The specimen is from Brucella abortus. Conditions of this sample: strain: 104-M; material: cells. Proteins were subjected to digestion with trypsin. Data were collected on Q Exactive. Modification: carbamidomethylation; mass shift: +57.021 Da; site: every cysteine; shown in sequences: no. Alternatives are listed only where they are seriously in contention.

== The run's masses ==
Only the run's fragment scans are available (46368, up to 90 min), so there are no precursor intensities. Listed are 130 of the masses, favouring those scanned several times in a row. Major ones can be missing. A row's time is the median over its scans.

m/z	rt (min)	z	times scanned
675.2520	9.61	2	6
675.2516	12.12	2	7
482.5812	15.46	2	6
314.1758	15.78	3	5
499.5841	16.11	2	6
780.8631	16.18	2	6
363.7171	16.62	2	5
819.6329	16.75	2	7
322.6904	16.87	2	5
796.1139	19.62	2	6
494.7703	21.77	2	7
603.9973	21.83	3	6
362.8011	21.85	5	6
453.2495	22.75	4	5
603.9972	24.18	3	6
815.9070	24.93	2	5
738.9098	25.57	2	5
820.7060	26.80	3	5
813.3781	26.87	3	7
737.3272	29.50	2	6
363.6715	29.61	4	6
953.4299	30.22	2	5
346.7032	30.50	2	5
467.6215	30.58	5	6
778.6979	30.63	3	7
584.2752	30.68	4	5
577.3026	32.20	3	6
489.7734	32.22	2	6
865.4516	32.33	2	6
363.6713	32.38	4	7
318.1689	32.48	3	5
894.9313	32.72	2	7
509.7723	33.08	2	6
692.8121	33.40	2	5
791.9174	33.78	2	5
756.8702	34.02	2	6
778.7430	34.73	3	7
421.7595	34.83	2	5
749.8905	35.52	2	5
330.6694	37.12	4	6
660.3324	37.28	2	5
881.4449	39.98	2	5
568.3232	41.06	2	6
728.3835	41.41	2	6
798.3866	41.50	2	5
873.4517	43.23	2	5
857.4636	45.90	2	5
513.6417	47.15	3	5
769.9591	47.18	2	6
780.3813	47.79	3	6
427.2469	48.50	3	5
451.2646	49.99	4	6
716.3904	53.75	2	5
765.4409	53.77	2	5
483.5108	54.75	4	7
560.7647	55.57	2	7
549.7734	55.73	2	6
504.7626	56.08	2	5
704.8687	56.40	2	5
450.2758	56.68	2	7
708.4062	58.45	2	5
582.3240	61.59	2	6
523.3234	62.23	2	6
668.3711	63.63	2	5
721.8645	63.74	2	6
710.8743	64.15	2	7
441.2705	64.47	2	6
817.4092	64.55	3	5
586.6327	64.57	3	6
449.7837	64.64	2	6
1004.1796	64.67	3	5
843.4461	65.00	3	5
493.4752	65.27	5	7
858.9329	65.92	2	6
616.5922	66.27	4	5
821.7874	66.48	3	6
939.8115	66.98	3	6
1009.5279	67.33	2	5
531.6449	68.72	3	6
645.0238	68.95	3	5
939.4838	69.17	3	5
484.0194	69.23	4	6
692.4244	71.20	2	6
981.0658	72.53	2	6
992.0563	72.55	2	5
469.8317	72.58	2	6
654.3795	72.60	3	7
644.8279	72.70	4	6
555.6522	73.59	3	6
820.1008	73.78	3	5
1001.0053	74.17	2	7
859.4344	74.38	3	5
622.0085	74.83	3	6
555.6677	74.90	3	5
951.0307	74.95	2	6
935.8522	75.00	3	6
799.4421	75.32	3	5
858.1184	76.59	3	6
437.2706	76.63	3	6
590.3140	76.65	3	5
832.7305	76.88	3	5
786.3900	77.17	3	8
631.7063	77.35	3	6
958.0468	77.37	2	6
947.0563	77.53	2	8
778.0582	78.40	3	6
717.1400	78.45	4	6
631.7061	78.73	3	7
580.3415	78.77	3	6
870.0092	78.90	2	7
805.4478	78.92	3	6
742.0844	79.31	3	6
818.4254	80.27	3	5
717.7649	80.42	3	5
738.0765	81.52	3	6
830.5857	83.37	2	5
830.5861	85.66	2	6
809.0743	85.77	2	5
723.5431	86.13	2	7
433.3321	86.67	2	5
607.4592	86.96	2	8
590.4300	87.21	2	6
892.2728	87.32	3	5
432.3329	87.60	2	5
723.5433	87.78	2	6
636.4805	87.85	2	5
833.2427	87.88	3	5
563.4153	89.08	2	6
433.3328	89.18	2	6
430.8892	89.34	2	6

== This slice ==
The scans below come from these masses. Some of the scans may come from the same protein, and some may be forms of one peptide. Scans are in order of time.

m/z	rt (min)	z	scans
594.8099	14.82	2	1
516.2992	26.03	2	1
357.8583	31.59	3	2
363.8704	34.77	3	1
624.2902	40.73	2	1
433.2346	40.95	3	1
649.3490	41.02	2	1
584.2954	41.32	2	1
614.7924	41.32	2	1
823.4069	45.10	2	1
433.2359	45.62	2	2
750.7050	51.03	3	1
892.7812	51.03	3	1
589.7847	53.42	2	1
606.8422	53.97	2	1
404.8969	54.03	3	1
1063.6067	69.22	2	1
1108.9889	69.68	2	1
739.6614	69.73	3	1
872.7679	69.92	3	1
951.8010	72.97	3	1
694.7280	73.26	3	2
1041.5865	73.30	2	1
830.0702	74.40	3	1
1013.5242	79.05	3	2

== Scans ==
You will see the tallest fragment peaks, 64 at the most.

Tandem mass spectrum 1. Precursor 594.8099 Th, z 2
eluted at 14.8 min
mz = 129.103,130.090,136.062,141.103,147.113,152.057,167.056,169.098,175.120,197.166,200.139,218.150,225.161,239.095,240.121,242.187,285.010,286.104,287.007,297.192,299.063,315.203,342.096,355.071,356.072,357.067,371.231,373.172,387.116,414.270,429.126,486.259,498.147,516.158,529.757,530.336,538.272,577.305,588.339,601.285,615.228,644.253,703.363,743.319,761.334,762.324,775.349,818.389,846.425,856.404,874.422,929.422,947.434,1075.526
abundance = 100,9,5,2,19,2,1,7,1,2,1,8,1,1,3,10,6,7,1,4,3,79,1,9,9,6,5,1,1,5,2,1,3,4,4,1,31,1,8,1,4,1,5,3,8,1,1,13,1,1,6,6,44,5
What each peak is:
129.103 → y1-H2O
141.103 → int(PA-CO)
147.113 → y1
169.098 → int(PA)
200.139 → y2-H2O
218.150 → y2
225.161 → b2-NH3
242.187 → b2
297.192 → y3-H2O
315.203 → y3
371.231 → b3
373.172 → int(KED)
414.270 → y4
486.259 → b4
529.757 → y10-NH3++
538.272 → y10++
588.339 → y6
601.285 → b5
703.363 → y7
775.349 → b7
818.389 → y8
846.425 → a8
856.404 → b8-H2O
874.422 → b8
929.422 → y9-H2O
947.434 → y9
1075.526 → y10
Best candidate: IKEDDSSVPAK
Probability correct: 99%
Source protein: PtrB, protease (ptrB, Q57EG6)

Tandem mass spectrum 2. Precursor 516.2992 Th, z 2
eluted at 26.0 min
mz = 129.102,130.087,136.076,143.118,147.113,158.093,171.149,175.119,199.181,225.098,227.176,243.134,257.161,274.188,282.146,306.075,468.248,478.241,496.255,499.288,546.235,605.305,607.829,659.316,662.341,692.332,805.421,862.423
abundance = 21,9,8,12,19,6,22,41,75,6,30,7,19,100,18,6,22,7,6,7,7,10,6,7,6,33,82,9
What each peak is:
129.102 → y1-H2O
130.087 → y1-NH3
136.076 → immonium Y
147.113 → y1
199.181 → a2
225.098 → int(SH)
227.176 → b2
468.248 → y4
605.305 → y5
692.332 → y6
805.421 → y7
Best candidate: LILSHSAYK
Probability correct: 99%
Source protein: PtrB, protease (ptrB, Q57EG6)

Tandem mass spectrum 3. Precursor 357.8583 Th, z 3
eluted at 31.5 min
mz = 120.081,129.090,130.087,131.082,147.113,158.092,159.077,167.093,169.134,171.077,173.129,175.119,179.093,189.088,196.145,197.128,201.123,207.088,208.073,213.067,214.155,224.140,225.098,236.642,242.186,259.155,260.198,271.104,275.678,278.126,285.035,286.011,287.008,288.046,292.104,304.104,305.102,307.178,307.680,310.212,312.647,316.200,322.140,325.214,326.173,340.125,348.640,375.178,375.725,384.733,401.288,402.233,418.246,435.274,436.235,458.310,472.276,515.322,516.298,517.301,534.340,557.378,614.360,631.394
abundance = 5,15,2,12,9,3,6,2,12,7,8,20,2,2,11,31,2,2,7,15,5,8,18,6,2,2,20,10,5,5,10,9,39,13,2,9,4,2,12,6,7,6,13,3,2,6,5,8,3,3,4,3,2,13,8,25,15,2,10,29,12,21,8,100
What each peak is:
120.081 → immonium F
158.092 → y1-NH3
175.119 → y1
189.088 → a2
310.212 → int(PVL)
316.200 → y5++
340.125 → int(DSH)
384.733 → y6++
418.246 → y3-NH3
435.274 → y3
534.340 → y4
614.360 → y5-NH3
631.394 → y5
Best candidate: TDSHPVLFR
Probability correct: 99%
Source protein: PtrB, protease (ptrB, Q57EG6)

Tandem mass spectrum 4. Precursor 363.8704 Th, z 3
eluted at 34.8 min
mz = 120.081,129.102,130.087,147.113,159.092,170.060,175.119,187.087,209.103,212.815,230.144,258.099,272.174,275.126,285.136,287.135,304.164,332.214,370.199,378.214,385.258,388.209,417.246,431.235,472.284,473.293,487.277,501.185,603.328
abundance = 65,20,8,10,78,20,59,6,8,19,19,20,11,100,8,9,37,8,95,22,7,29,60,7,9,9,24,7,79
What each peak is:
159.092 → immonium W
175.119 → y1
275.126 → b2
287.135 → y2-NH3
304.164 → y2
370.199 → b3-H2O
388.209 → b3
417.246 → y3
487.277 → b4
603.328 → y4
Best candidate: HHLVWIER
Probability correct: 99%
Source protein: PtrB, protease (ptrB, Q57EG6)

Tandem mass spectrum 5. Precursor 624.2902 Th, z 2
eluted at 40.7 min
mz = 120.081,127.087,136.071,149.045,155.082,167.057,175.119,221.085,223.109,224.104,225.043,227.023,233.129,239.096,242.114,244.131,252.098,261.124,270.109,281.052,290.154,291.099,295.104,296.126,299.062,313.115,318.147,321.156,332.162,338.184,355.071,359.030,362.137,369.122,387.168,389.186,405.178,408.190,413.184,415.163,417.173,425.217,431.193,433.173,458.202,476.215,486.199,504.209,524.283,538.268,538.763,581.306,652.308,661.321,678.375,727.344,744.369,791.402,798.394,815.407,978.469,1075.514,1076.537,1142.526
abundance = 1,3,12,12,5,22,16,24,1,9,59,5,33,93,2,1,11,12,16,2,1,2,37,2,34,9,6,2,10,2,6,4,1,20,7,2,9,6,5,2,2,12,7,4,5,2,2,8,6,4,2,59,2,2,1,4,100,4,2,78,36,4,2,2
What each peak is:
127.087 → int(GP-CO)
155.082 → int(GP)
175.119 → y1
233.129 → int(PY-CO)
242.114 → a3
244.131 → int(GVS)
252.098 → b3-H2O
261.124 → int(PY)
270.109 → b3
318.147 → int(GPY)
321.156 → y2-NH3
332.162 → int(PYA)
338.184 → y2
389.186 → int(GPYA)
405.178 → a4
408.190 → y3-NH3
415.163 → b4-H2O
425.217 → y3
433.173 → b4
476.215 → a5
486.199 → b5-H2O
504.209 → b5
524.283 → y4
538.268 → y9++
581.306 → y5
727.344 → y6-NH3
744.369 → y6
815.407 → y7
978.469 → y8
1075.514 → y9
Best candidate: DGPYAYGVSYR
Probability correct: 99%
Source protein: PtrB, protease (ptrB, Q57EG6)

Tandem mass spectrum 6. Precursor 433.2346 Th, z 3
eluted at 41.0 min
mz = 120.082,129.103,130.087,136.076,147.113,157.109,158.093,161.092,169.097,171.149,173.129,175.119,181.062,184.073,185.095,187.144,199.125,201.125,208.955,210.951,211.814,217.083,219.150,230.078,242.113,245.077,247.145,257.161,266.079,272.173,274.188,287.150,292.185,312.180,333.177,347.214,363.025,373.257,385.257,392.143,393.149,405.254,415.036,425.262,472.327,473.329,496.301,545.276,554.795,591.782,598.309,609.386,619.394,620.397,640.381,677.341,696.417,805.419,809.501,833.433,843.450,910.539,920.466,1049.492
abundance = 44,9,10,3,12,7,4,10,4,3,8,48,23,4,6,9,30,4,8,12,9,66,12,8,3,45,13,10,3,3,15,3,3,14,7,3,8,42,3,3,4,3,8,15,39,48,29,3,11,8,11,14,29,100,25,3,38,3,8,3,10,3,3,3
What each peak is:
157.109 → y1-H2O
158.093 → y1-NH3
175.119 → y1
230.078 → b2
312.180 → y2
405.254 → y7++
425.262 → y3
496.301 → y4
609.386 → y5
696.417 → y6
809.501 → y7
Best candidate: NDGTTLSLALHR
Probability correct: 99%
Source protein: Uncharacterized protein (BruAb1_0525, Q57EM0)
Probably mixed in: DEFVVVR, charge 2, m/z 432.24; its peaks: b2 245.077, y2 274.188, y3 373.257, b3 392.143, y4 472.327, y5 619.394

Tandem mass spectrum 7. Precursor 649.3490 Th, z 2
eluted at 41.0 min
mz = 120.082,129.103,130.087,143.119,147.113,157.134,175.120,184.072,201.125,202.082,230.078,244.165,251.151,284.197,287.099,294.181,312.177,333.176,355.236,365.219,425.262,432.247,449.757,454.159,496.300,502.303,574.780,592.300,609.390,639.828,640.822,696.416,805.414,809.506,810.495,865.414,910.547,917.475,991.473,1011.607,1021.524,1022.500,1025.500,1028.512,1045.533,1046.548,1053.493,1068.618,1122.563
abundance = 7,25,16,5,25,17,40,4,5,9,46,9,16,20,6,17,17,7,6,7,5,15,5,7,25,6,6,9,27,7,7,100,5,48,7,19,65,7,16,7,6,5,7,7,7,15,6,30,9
Same neutral mass as scan 6, at another charge and at about the same time. The peaks in common include scan 6's b2, y1, y2, y3, y4, y5, y6 and y7.
What each peak is:
175.120 → y1
201.125 → int(LS)
202.082 → a2
230.078 → b2
251.151 → int(LH)
287.099 → b3
312.177 → y2
425.262 → y3
496.300 → y4
609.390 → y5
696.416 → y6
809.506 → y7
910.547 → y8
1011.607 → y9
1068.618 → y10
Best candidate: NDGTTLSLALHR
Probability correct: 99%
Source protein: Uncharacterized protein (BruAb1_0525, Q57EM0)

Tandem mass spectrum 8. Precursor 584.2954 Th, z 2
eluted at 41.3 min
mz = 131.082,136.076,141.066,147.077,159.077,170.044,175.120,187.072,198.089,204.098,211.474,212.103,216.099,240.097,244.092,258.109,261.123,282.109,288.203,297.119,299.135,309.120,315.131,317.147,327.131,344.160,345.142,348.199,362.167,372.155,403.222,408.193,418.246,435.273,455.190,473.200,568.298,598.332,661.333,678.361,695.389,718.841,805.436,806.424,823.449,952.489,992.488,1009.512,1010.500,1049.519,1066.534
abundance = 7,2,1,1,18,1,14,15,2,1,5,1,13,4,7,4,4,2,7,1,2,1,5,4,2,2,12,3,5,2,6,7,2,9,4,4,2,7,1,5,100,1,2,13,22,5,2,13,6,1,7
What each peak is:
131.082 → a2
136.076 → immonium Y
141.066 → b2-H2O
159.077 → b2
175.120 → y1
187.072 → int(GE)
198.089 → b3-H2O
216.099 → b3
240.097 → int(EQ-H2O)
244.092 → int(GGE)
258.109 → int(EQ)
261.123 → int(PY)
288.203 → y2
297.119 → int(GEQ-H2O)
315.131 → int(GEQ)
317.147 → a4
327.131 → b4-H2O
345.142 → b4
348.199 → y5++
372.155 → int(GGEQ)
408.193 → int(PYF)
418.246 → y3-NH3
435.273 → y3
455.190 → b5-H2O
473.200 → b5
598.332 → y4
678.361 → y5-NH3
695.389 → y5
806.424 → y6-NH3
823.449 → y6
952.489 → y7
992.488 → y8-NH3
1009.512 → y8
1066.534 → y9
Best candidate: TGGEQPYFIR
Probability correct: 99%
Source protein: PtrB, protease (ptrB, Q57EG6)

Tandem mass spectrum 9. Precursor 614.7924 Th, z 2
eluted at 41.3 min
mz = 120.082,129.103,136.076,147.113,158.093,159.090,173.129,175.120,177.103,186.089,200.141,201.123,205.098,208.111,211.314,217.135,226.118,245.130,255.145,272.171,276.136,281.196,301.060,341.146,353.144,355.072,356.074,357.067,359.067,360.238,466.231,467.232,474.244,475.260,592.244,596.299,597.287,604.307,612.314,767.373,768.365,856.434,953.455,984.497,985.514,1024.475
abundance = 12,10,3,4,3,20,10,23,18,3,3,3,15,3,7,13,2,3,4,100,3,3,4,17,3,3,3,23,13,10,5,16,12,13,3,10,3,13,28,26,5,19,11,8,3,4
What each peak is:
120.082 → immonium F
136.076 → immonium Y
158.093 → y1-NH3
159.090 → immonium W
175.120 → y1
177.103 → a2
205.098 → b2
276.136 → b3
360.238 → y3
475.260 → y4
604.307 → y5
767.373 → y6
953.455 → y7
1024.475 → y8
Best candidate: GFAWYEN[+0.9840]GKR
Probability correct: 99%
Source protein: PtrB, protease (ptrB, Q57EG6)

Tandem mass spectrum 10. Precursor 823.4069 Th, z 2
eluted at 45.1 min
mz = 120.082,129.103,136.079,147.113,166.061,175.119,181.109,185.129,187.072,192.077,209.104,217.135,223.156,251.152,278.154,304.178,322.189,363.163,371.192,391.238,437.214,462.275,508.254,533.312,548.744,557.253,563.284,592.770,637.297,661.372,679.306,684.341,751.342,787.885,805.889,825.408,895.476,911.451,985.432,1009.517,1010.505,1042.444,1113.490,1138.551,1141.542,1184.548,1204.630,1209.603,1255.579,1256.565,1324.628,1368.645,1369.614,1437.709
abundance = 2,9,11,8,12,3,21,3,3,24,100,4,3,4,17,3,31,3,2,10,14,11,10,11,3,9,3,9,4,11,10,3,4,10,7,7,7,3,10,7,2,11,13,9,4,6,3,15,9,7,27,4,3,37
What each peak is:
129.103 → y1-H2O
147.113 → y1
181.109 → a2
185.129 → int(AL)
187.072 → int(DA)
209.104 → b2
223.156 → int(HL-CO)
251.152 → int(HL)
278.154 → y2
304.178 → b3-H2O
322.189 → b3
391.238 → y3
437.214 → b4
462.275 → y4
508.254 → b5
533.312 → y5
548.744 → b10-NH3++
557.253 → b10++
592.770 → b11++
637.297 → b6
661.372 → y6
751.342 → b7
787.885 → y14++
895.476 → y8
985.432 → b9
1009.517 → y9
1113.490 → b10
1138.551 → y10
1184.548 → b11
1209.603 → y11
1255.579 → b12
1324.628 → y12
1368.645 → b13
1437.709 → y13
Best candidate: AHLDAENAYQAALMK
Probability correct: 99%
Source protein: PtrB, protease (ptrB, Q57EG6)

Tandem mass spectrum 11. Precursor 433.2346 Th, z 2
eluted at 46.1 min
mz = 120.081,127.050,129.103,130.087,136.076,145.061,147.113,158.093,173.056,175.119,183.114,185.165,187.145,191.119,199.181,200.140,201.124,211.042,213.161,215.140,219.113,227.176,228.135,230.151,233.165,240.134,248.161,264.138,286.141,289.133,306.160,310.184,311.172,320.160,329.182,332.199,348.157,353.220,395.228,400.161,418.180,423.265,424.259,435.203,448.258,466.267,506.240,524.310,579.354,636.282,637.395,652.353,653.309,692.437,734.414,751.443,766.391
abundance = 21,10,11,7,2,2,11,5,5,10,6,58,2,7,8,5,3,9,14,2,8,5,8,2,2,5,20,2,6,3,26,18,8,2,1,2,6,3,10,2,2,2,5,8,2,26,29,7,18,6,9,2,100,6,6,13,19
What each peak is:
120.081 → immonium F
158.093 → y1-NH3
175.119 → y1
185.165 → a2
191.119 → int(FA-CO)
213.161 → b2
219.113 → int(FA)
289.133 → y2-NH3
306.160 → y2
332.199 → int(LFA)
348.157 → int(FAE)
418.180 → y3-NH3
435.203 → y3
506.240 → y4
636.282 → y5-NH3
653.309 → y5
766.391 → y6
Best candidate: VLFAEMR
Probability correct: 99%
Source protein: PtrB, protease (ptrB, Q57EG6)
Probably mixed in: GDLIAFTK, charge 2, m/z 432.75; its peaks: y1 147.113, b2 173.056, y2 248.161, b3 286.141, y3 395.228, y4 466.267, y5 579.354, y6 692.437

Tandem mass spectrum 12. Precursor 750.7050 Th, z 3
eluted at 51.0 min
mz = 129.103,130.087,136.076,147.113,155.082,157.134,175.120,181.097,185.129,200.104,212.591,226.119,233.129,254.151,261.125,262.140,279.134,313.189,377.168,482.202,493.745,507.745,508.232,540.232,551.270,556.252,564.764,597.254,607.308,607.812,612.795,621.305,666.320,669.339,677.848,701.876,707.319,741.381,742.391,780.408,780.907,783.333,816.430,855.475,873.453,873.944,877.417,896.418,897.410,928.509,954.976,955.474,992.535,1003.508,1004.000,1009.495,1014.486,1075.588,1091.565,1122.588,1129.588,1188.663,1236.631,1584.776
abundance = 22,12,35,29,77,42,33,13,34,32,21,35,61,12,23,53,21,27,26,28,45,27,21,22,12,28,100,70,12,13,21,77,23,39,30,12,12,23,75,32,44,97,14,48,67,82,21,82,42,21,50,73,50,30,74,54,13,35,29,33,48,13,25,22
What each peak is:
129.103 → y1-H2O
130.087 → y1-NH3
136.076 → immonium Y
147.113 → y1
157.134 → a2
185.129 → b2
254.151 → b3-H2O
262.140 → y2
377.168 → y3
507.745 → b10++
540.232 → y4
556.252 → b11-NH3++
564.764 → b11++
597.254 → y5
612.795 → b12-NH3++
621.305 → b12++
666.320 → b7
669.339 → b13-NH3++
677.848 → b13++
783.333 → y6
877.417 → b9
896.418 → y7
1009.495 → y8
1014.486 → b10
1122.588 → y9
1236.631 → y10
1584.776 → y13
Best candidate: LASADHAPNHNLLIWGYDDK
Probability correct: 99%
Source protein: PtrB, protease (ptrB, Q57EG6)

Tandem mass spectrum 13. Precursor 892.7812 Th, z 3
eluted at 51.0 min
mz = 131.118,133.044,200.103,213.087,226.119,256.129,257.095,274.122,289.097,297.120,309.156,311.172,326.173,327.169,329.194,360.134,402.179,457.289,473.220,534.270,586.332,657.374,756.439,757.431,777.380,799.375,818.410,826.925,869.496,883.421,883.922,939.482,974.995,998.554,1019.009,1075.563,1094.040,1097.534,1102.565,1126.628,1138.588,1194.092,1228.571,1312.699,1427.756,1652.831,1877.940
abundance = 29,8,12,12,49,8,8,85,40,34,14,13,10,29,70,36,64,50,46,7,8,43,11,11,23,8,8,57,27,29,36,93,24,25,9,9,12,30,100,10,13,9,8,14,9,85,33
What each peak is:
133.044 → immonium C(cam)
200.103 → int(QA)
226.119 → int(PQ)
256.129 → int(PAS)
274.122 → b2
289.097 → int(CQ)
327.169 → int(APAS)
329.194 → y3
360.134 → int(CQA)
402.179 → b3
457.289 → y4
473.220 → b4
586.332 → y5
657.374 → y6
756.439 → y7
799.375 → b8
818.410 → y14-NH3++
826.925 → y14++
939.482 → y16++
974.995 → y17++
998.554 → y9
1094.040 → y20-NH3++
1102.565 → y20++
1126.628 → y10
1312.699 → y11
1652.831 → y14
1877.940 → y16
Best candidate: ICQAPASAPQPENWQEIVAEKPGR
Probability correct: 99%
Source protein: PtrB, protease (ptrB, Q57EG6)

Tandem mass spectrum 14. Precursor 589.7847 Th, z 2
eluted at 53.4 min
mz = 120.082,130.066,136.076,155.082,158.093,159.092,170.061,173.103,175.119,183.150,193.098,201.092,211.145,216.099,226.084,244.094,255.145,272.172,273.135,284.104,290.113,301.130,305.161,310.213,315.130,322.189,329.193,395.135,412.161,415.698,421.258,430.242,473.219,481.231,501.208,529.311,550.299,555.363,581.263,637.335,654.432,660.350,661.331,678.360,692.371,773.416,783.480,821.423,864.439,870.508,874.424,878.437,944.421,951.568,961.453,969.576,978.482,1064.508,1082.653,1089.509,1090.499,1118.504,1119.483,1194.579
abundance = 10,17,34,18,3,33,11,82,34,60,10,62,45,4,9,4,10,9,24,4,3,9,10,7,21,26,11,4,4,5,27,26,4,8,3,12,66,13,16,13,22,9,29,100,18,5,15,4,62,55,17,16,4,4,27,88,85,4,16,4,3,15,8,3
What each peak is:
120.082 → immonium F
158.093 → y1-NH3
159.092 → immonium W
175.119 → y1
216.099 → int(EN-CO)
226.084 → int(EN-H2O)
244.094 → int(EN)
273.135 → int(NW-CO)
301.130 → int(NW)
305.161 → y2-NH3
315.130 → b3
322.189 → y2
421.258 → y3
473.219 → a4
481.231 → y7-NH3++
501.208 → b4
550.299 → y4
660.350 → y5-H2O
661.331 → y5-NH3
678.360 → y5
864.439 → y6
961.453 → y7-NH3
978.482 → y7
1089.509 → y8-H2O
1090.499 → y8-NH3
Best candidate: AENWQEVFR
Probability correct: 99%
Source protein: PtrB, protease (ptrB, Q57EG6)

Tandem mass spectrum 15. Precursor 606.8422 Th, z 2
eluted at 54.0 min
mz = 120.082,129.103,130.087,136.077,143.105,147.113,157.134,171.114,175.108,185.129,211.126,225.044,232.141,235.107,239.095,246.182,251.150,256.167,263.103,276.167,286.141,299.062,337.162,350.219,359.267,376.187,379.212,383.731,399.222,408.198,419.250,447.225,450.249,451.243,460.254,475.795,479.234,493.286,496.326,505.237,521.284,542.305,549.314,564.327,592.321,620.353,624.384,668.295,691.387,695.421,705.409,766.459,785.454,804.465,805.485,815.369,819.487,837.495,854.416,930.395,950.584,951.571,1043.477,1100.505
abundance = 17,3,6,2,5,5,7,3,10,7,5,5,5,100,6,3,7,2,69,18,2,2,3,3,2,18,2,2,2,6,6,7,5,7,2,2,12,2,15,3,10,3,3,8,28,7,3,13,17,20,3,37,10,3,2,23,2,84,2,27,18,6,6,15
What each peak is:
120.082 → immonium F
129.103 → y1-H2O
130.087 → y1-NH3
147.113 → y1
157.134 → int(IA-CO)
185.129 → int(IA)
235.107 → a2
246.182 → y2
251.150 → int(HL)
256.167 → int(IAA)
263.103 → b2
337.162 → int(AQH)
350.219 → int(HLV)
359.267 → y3
376.187 → b3
379.212 → int(QHL)
383.731 → y7++
408.198 → int(AAQH)
419.250 → y8++
447.225 → b4
450.249 → int(AQHL)
475.795 → y9++
496.326 → y4
624.384 → y5
695.421 → y6
766.459 → y7
837.495 → y8
854.416 → b8
950.584 → y9
Best candidate: DFIAAAQHLVK
Probability correct: 99%
Source protein: PtrB, protease (ptrB, Q57EG6)
Probably mixed in: LGLDFYNDTR, charge 2, m/z 607.30; its peaks: b2 171.114, y2 276.167, b4 399.222, y4 505.237, y6 815.369, y7 930.395, y8 1043.477, y9 1100.505

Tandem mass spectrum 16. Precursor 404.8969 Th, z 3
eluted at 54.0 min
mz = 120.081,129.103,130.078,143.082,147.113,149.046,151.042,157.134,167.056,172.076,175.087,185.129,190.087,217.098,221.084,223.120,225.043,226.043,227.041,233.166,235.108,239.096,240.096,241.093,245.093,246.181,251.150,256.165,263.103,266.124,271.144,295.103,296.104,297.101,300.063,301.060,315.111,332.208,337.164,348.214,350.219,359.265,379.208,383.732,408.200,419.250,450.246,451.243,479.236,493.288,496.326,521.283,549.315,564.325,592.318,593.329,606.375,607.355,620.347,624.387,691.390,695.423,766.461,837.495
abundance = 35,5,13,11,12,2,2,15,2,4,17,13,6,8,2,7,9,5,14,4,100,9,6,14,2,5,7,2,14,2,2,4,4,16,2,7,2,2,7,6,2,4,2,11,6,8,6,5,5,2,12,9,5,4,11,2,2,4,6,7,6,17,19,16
The same neutral mass as scan 15, at another charge and at about the same time. Shared peaks include scan 15's y3, y4, y5, y6, y7, y7++, y8 and y8++.
What each peak is:
120.081 → immonium F
129.103 → y1-H2O
143.082 → int(AA)
147.113 → y1
157.134 → int(IA-CO)
185.129 → int(IA)
235.108 → a2
245.093 → b2-H2O
246.181 → y2
251.150 → int(HL)
256.165 → int(IAA)
263.103 → b2
266.124 → int(QH)
337.164 → int(AQH)
348.214 → y6++
350.219 → int(HLV)
359.265 → y3
379.208 → int(QHL)
383.732 → y7++
408.200 → int(AAQH)
419.250 → y8++
450.246 → int(AQHL)
496.326 → y4
607.355 → y5-NH3
624.387 → y5
695.423 → y6
766.461 → y7
837.495 → y8
Best candidate: DFIAAAQHLVK
Probability correct: 99%
Source protein: PtrB, protease (ptrB, Q57EG6)

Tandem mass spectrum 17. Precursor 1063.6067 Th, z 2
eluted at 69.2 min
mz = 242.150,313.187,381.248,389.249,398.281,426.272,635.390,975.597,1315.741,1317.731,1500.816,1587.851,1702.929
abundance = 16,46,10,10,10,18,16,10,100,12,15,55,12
What each peak is:
242.150 → b3
313.187 → int(GAIA)
389.249 → y3
426.272 → b5
635.390 → y5
975.597 → y8
1315.741 → y11
1500.816 → y13
1587.851 → y14
Best candidate: IGAIAISGQPQDQVIFVTLR
Probability correct: 90%
Source protein: Uncharacterized protein (BruAb1_0525, Q57EM0)

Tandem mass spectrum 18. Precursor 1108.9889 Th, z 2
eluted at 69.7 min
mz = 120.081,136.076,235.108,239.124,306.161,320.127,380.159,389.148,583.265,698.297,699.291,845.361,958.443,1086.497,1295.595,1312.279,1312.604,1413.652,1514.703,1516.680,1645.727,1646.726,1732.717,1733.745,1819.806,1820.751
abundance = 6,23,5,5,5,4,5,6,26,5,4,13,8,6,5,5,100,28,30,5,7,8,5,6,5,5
What each peak is:
120.081 → immonium F
136.076 → immonium Y
235.108 → b2
306.161 → y2
320.127 → int(SMT)
380.159 → b3-H2O
583.265 → y4
698.297 → y5
845.361 → y6
958.443 → y7
1086.497 → y8
1295.595 → y10-NH3
1312.604 → y10
1413.652 → y11
1514.703 → y12
1645.727 → y13
1646.726 → y13 iso1
1819.806 → y15
Best candidate: FSYSSMTTPEQLFDYNMR
Probability correct: 99%
Source protein: PtrB, protease (ptrB, Q57EG6)

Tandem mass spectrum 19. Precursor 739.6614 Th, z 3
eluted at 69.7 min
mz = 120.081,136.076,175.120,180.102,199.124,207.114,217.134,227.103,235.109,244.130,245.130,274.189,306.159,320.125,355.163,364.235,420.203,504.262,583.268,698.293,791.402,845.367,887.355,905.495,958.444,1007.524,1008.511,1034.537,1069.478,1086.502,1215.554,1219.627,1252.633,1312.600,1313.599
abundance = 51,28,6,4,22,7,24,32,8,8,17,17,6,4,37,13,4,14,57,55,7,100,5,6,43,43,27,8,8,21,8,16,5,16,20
Same neutral mass as scan 18, in a different charge state and at about the same time. Shared peaks include scan 18's b2, y2, y4, y5, y6, y7, y8 and y10.
What each peak is:
120.081 → immonium F
136.076 → immonium Y
175.120 → y1
207.114 → a2
227.103 → int(PE)
235.109 → b2
306.159 → y2
355.163 → int(PEQ)
420.203 → y3
583.268 → y4
698.293 → y5
845.367 → y6
887.355 → b8-H2O
958.444 → y7
1069.478 → y8-NH3
1086.502 → y8
1215.554 → y9
1312.600 → y10
1313.599 → y10 iso1
Best candidate: FSYSSMTTPEQLFDYNMR
Probability correct: 99%
Source protein: PtrB, protease (ptrB, Q57EG6)

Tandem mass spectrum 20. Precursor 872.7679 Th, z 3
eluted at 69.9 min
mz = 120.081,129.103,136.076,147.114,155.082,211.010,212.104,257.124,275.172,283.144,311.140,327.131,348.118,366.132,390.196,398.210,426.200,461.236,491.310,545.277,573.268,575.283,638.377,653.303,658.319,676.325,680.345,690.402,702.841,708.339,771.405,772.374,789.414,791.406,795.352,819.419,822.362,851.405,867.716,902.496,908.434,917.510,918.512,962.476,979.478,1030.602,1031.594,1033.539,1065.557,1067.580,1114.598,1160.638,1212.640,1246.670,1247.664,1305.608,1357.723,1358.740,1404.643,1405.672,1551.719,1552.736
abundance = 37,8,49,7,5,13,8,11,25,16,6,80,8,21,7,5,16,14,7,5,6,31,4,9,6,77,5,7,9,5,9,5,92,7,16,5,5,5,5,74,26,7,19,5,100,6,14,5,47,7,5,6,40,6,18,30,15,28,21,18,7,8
What each peak is:
120.081 → immonium F
129.103 → y1-H2O
136.076 → immonium Y
147.114 → y1
155.082 → int(PG)
212.104 → int(PGG)
275.172 → y3
283.144 → int(FY-CO)
311.140 → int(FY)
327.131 → int(PGGD)
390.196 → y4
426.200 → int(PGGDV)
461.236 → y5
573.268 → int(PGGDVF)
575.283 → y6
653.303 → b13++
658.319 → y7-H2O
676.325 → y7
702.841 → b14++
771.405 → y8-H2O
772.374 → y8-NH3
789.414 → y8
795.352 → b7
819.419 → y16++
902.496 → y9
908.434 → b8
962.476 → b18-NH3++
979.478 → b9
1065.557 → y10
1212.640 → y11
1305.608 → b13
1404.643 → b14
1551.719 → b15
Best candidate: KTGTEYDIAPGGDVFYILTNADGAK
Probability correct: 99%
Source protein: PtrB, protease (ptrB, Q57EG6)
Probably mixed in: YSDMSEIDITWAALK, charge 2, m/z 871.92; its peaks: b3 366.132, y8 917.510, y9 1030.602, y11 1246.670

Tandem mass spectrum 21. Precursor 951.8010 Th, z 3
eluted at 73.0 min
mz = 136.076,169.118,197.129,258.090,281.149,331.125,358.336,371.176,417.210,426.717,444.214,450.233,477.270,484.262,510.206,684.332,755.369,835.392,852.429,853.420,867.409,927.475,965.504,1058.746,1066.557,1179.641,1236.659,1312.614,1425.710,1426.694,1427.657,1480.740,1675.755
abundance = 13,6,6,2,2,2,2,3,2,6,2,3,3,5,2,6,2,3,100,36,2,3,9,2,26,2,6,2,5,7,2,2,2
What each peak is:
136.076 → immonium Y
258.090 → int(PC)
331.125 → int(DGSA)
371.176 → int(PCL)
426.717 → y8++
444.214 → b5
450.233 → y4
484.262 → int(PCLL)
684.332 → y6
755.369 → y7
835.392 → y8-NH3
852.429 → y8
927.475 → b9
965.504 → y9
1066.557 → y10
1179.641 → y11
1236.659 → y12
Best candidate: LDGSAPCLLYGYGSYGITIPASFSTSR
Probability correct: 90%
Source protein: PtrB, protease (ptrB, Q57EG6)

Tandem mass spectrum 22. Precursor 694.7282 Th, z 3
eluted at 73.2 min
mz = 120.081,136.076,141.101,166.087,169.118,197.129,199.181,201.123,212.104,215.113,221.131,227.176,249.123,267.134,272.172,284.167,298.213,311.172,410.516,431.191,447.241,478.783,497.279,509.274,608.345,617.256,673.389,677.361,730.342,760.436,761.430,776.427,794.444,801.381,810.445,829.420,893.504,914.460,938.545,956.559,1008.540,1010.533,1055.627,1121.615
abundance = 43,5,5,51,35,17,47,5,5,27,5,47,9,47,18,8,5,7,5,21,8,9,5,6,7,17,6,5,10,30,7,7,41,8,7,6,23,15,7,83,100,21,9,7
What each peak is:
120.081 → immonium F
136.076 → immonium Y
199.181 → a2
227.176 → b2
298.213 → b3
431.191 → int(PAFD)
447.241 → y3
478.783 → y8++
617.256 → int(PAFDGE)
673.389 → int(PVSLLY)
760.436 → y6
914.460 → b9
938.545 → y8-H2O
956.559 → y8
1055.627 → y9
Best candidate: ILAPAFDGELVPVSLLYHK
Probability correct: 90%
Source protein: PtrB, protease (ptrB, Q57EG6)

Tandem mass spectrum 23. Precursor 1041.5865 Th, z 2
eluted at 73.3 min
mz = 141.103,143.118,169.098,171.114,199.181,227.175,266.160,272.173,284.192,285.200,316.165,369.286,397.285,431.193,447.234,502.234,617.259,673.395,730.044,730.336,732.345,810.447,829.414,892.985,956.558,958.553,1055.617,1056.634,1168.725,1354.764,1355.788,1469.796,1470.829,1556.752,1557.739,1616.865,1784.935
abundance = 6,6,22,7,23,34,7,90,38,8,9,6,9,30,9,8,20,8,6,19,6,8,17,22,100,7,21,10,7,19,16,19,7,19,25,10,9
The same neutral mass as scan 22, at another charge and at about the same time. Recurring here: that scan's b2, y3, y8 and y9.
What each peak is:
141.103 → int(AP-CO)
169.098 → int(AP)
199.181 → a2
227.175 → b2
266.160 → y2-H2O
316.165 → int(PAF)
431.193 → int(PAFD)
447.234 → y3
617.259 → int(PAFDGE)
673.395 → y5
892.985 → y16++
956.558 → y8
1055.617 → y9
1168.725 → y10
1354.764 → y12
1469.796 → y13
1616.865 → y14
1784.935 → y16
Best candidate: ILAPAFDGELVPVSLLYHK
Probability correct: 99%
Source protein: PtrB, protease (ptrB, Q57EG6)

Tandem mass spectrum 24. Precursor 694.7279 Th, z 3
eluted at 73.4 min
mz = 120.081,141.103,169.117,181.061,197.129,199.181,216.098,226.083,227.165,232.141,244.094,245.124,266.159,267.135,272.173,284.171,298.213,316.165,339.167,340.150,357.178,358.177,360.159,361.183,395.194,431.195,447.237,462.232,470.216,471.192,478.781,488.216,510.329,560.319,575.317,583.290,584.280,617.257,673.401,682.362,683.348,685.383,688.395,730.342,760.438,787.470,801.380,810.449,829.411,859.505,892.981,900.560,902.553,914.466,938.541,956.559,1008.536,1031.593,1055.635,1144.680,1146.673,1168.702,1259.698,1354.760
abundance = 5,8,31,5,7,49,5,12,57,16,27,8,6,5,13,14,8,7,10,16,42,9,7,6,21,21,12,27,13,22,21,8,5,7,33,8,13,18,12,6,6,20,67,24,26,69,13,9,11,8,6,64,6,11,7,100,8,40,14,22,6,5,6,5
Same precursor as scan 22 and at about the same time. Shared peaks include scan 22's b3, b9, y3, y6, y8, y8++ and y9.
What each peak is:
120.081 → immonium F
199.181 → a2
266.159 → y2-H2O
284.171 → y2
298.213 → b3
316.165 → int(PAF)
431.195 → int(PAFD)
447.237 → y3
478.781 → y8++
488.216 → int(PAFDG)
510.329 → int(PVSLL)
560.319 → y4
617.257 → int(PAFDGE)
673.401 → y5
760.438 → y6
859.505 → y7
892.981 → y16++
914.466 → b9
938.541 → y8-H2O
956.559 → y8
1055.635 → y9
1168.702 → y10
1354.760 → y12
Best candidate: ILAPAFDGELVPVSLLYHK
Probability correct: 99%
Source protein: PtrB, protease (ptrB, Q57EG6)

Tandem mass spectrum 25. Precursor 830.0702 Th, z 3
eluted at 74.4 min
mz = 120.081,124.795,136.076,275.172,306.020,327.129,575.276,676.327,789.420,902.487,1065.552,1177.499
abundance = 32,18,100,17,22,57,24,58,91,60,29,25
Compared with scan 20, this peptide measures about 128.09 Da lighter. The peaks in common include scan 20's y3, y6, y7, y8, y9 and y10. Shifted by that mass: scan 20's b13 to 1177.499 (b12 here).
What each peak is:
120.081 → immonium F
136.076 → immonium Y
275.172 → y3
327.129 → int(PGGD)
575.276 → y6
676.327 → y7
789.420 → y8
902.487 → y9
1065.552 → y10
1177.499 → b12
Best candidate: TGTEYDIAPGGDVFYILTNADGAK
Probability correct: 90%
Source protein: PtrB, protease (ptrB, Q57EG6)

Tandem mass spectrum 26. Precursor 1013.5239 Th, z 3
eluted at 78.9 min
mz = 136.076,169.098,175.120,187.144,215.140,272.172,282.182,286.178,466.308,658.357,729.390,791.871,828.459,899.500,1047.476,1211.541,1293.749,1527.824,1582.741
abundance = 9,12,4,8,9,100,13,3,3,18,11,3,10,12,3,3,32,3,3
What each peak is:
136.076 → immonium Y
169.098 → int(PA)
175.120 → y1
187.144 → a2
215.140 → b2
272.172 → y2
282.182 → int(PAI)
286.178 → b3
658.357 → y6
729.390 → y7
828.459 → y8
899.500 → y9
1211.541 → b11
1293.749 → y13
1582.741 → b15
Best candidate: TIASYSPYDNVTAQAYPAILAVAGLTDPR
Probability correct: 90%
Source protein: PtrB, protease (ptrB, Q57EG6)

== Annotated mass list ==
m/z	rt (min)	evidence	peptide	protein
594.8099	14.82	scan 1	IKEDDSSVPAK	ptrB
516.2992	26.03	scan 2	LILSHSAYK	ptrB
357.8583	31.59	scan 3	TDSHPVLFR	ptrB
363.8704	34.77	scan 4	HHLVWIER	ptrB
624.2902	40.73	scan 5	DGPYAYGVSYR	ptrB
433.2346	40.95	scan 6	NDGTTLSLALHR	Uncharacterized protein (Q57EM0)
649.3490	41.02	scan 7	NDGTTLSLALHR	Uncharacterized protein (Q57EM0)
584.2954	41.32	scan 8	TGGEQPYFIR	ptrB
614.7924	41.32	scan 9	GFAWYEN[+0.9840]GKR	ptrB
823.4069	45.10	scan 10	AHLDAENAYQAALMK	ptrB
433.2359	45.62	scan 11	VLFAEMR	ptrB
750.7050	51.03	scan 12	LASADHAPNHNLLIWGYDDK	ptrB
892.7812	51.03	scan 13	ICQAPASAPQPENWQEIVAEKPGR	ptrB
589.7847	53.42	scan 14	AENWQEVFR	ptrB
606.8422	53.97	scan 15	DFIAAAQHLVK	ptrB
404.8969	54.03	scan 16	DFIAAAQHLVK	ptrB
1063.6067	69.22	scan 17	IGAIAISGQPQDQVIFVTLR	Uncharacterized protein (Q57EM0)
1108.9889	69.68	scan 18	FSYSSMTTPEQLFDYNMR	ptrB
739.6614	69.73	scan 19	FSYSSMTTPEQLFDYNMR	ptrB
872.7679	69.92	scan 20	KTGTEYDIAPGGDVFYILTNADGAK	ptrB
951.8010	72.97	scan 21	LDGSAPCLLYGYGSYGITIPASFSTSR	ptrB
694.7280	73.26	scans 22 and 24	ILAPAFDGELVPVSLLYHK	ptrB
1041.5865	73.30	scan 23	ILAPAFDGELVPVSLLYHK	ptrB
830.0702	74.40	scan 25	TGTEYDIAPGGDVFYILTNADGAK	ptrB
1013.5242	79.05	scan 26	TIASYSPYDNVTAQAYPAILAVAGLTDPR	ptrB

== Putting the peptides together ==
- Scans 1, 2, 3, 4, 5, 8, 9, 10, 11, 12, 13, 14, 15, 16, 18, 19, 20, 21, 22, 23, 24, 25 and 26: 19 peptides of PtrB, protease (ptrB, Q57EG6). These scans cover residues 36-44, 55-69, 77-83, 86-117, 143-162, 281-305, 309-349, 393-410, 436-454, 458-484, 506-515, 524-534, 609-637 and 655-663 of its 702 residues.
- Scans 6, 7 and 17: 2 peptides of Uncharacterized protein (BruAb1_0525, Q57EM0). These scans cover residues 97-128 of its 128 residues.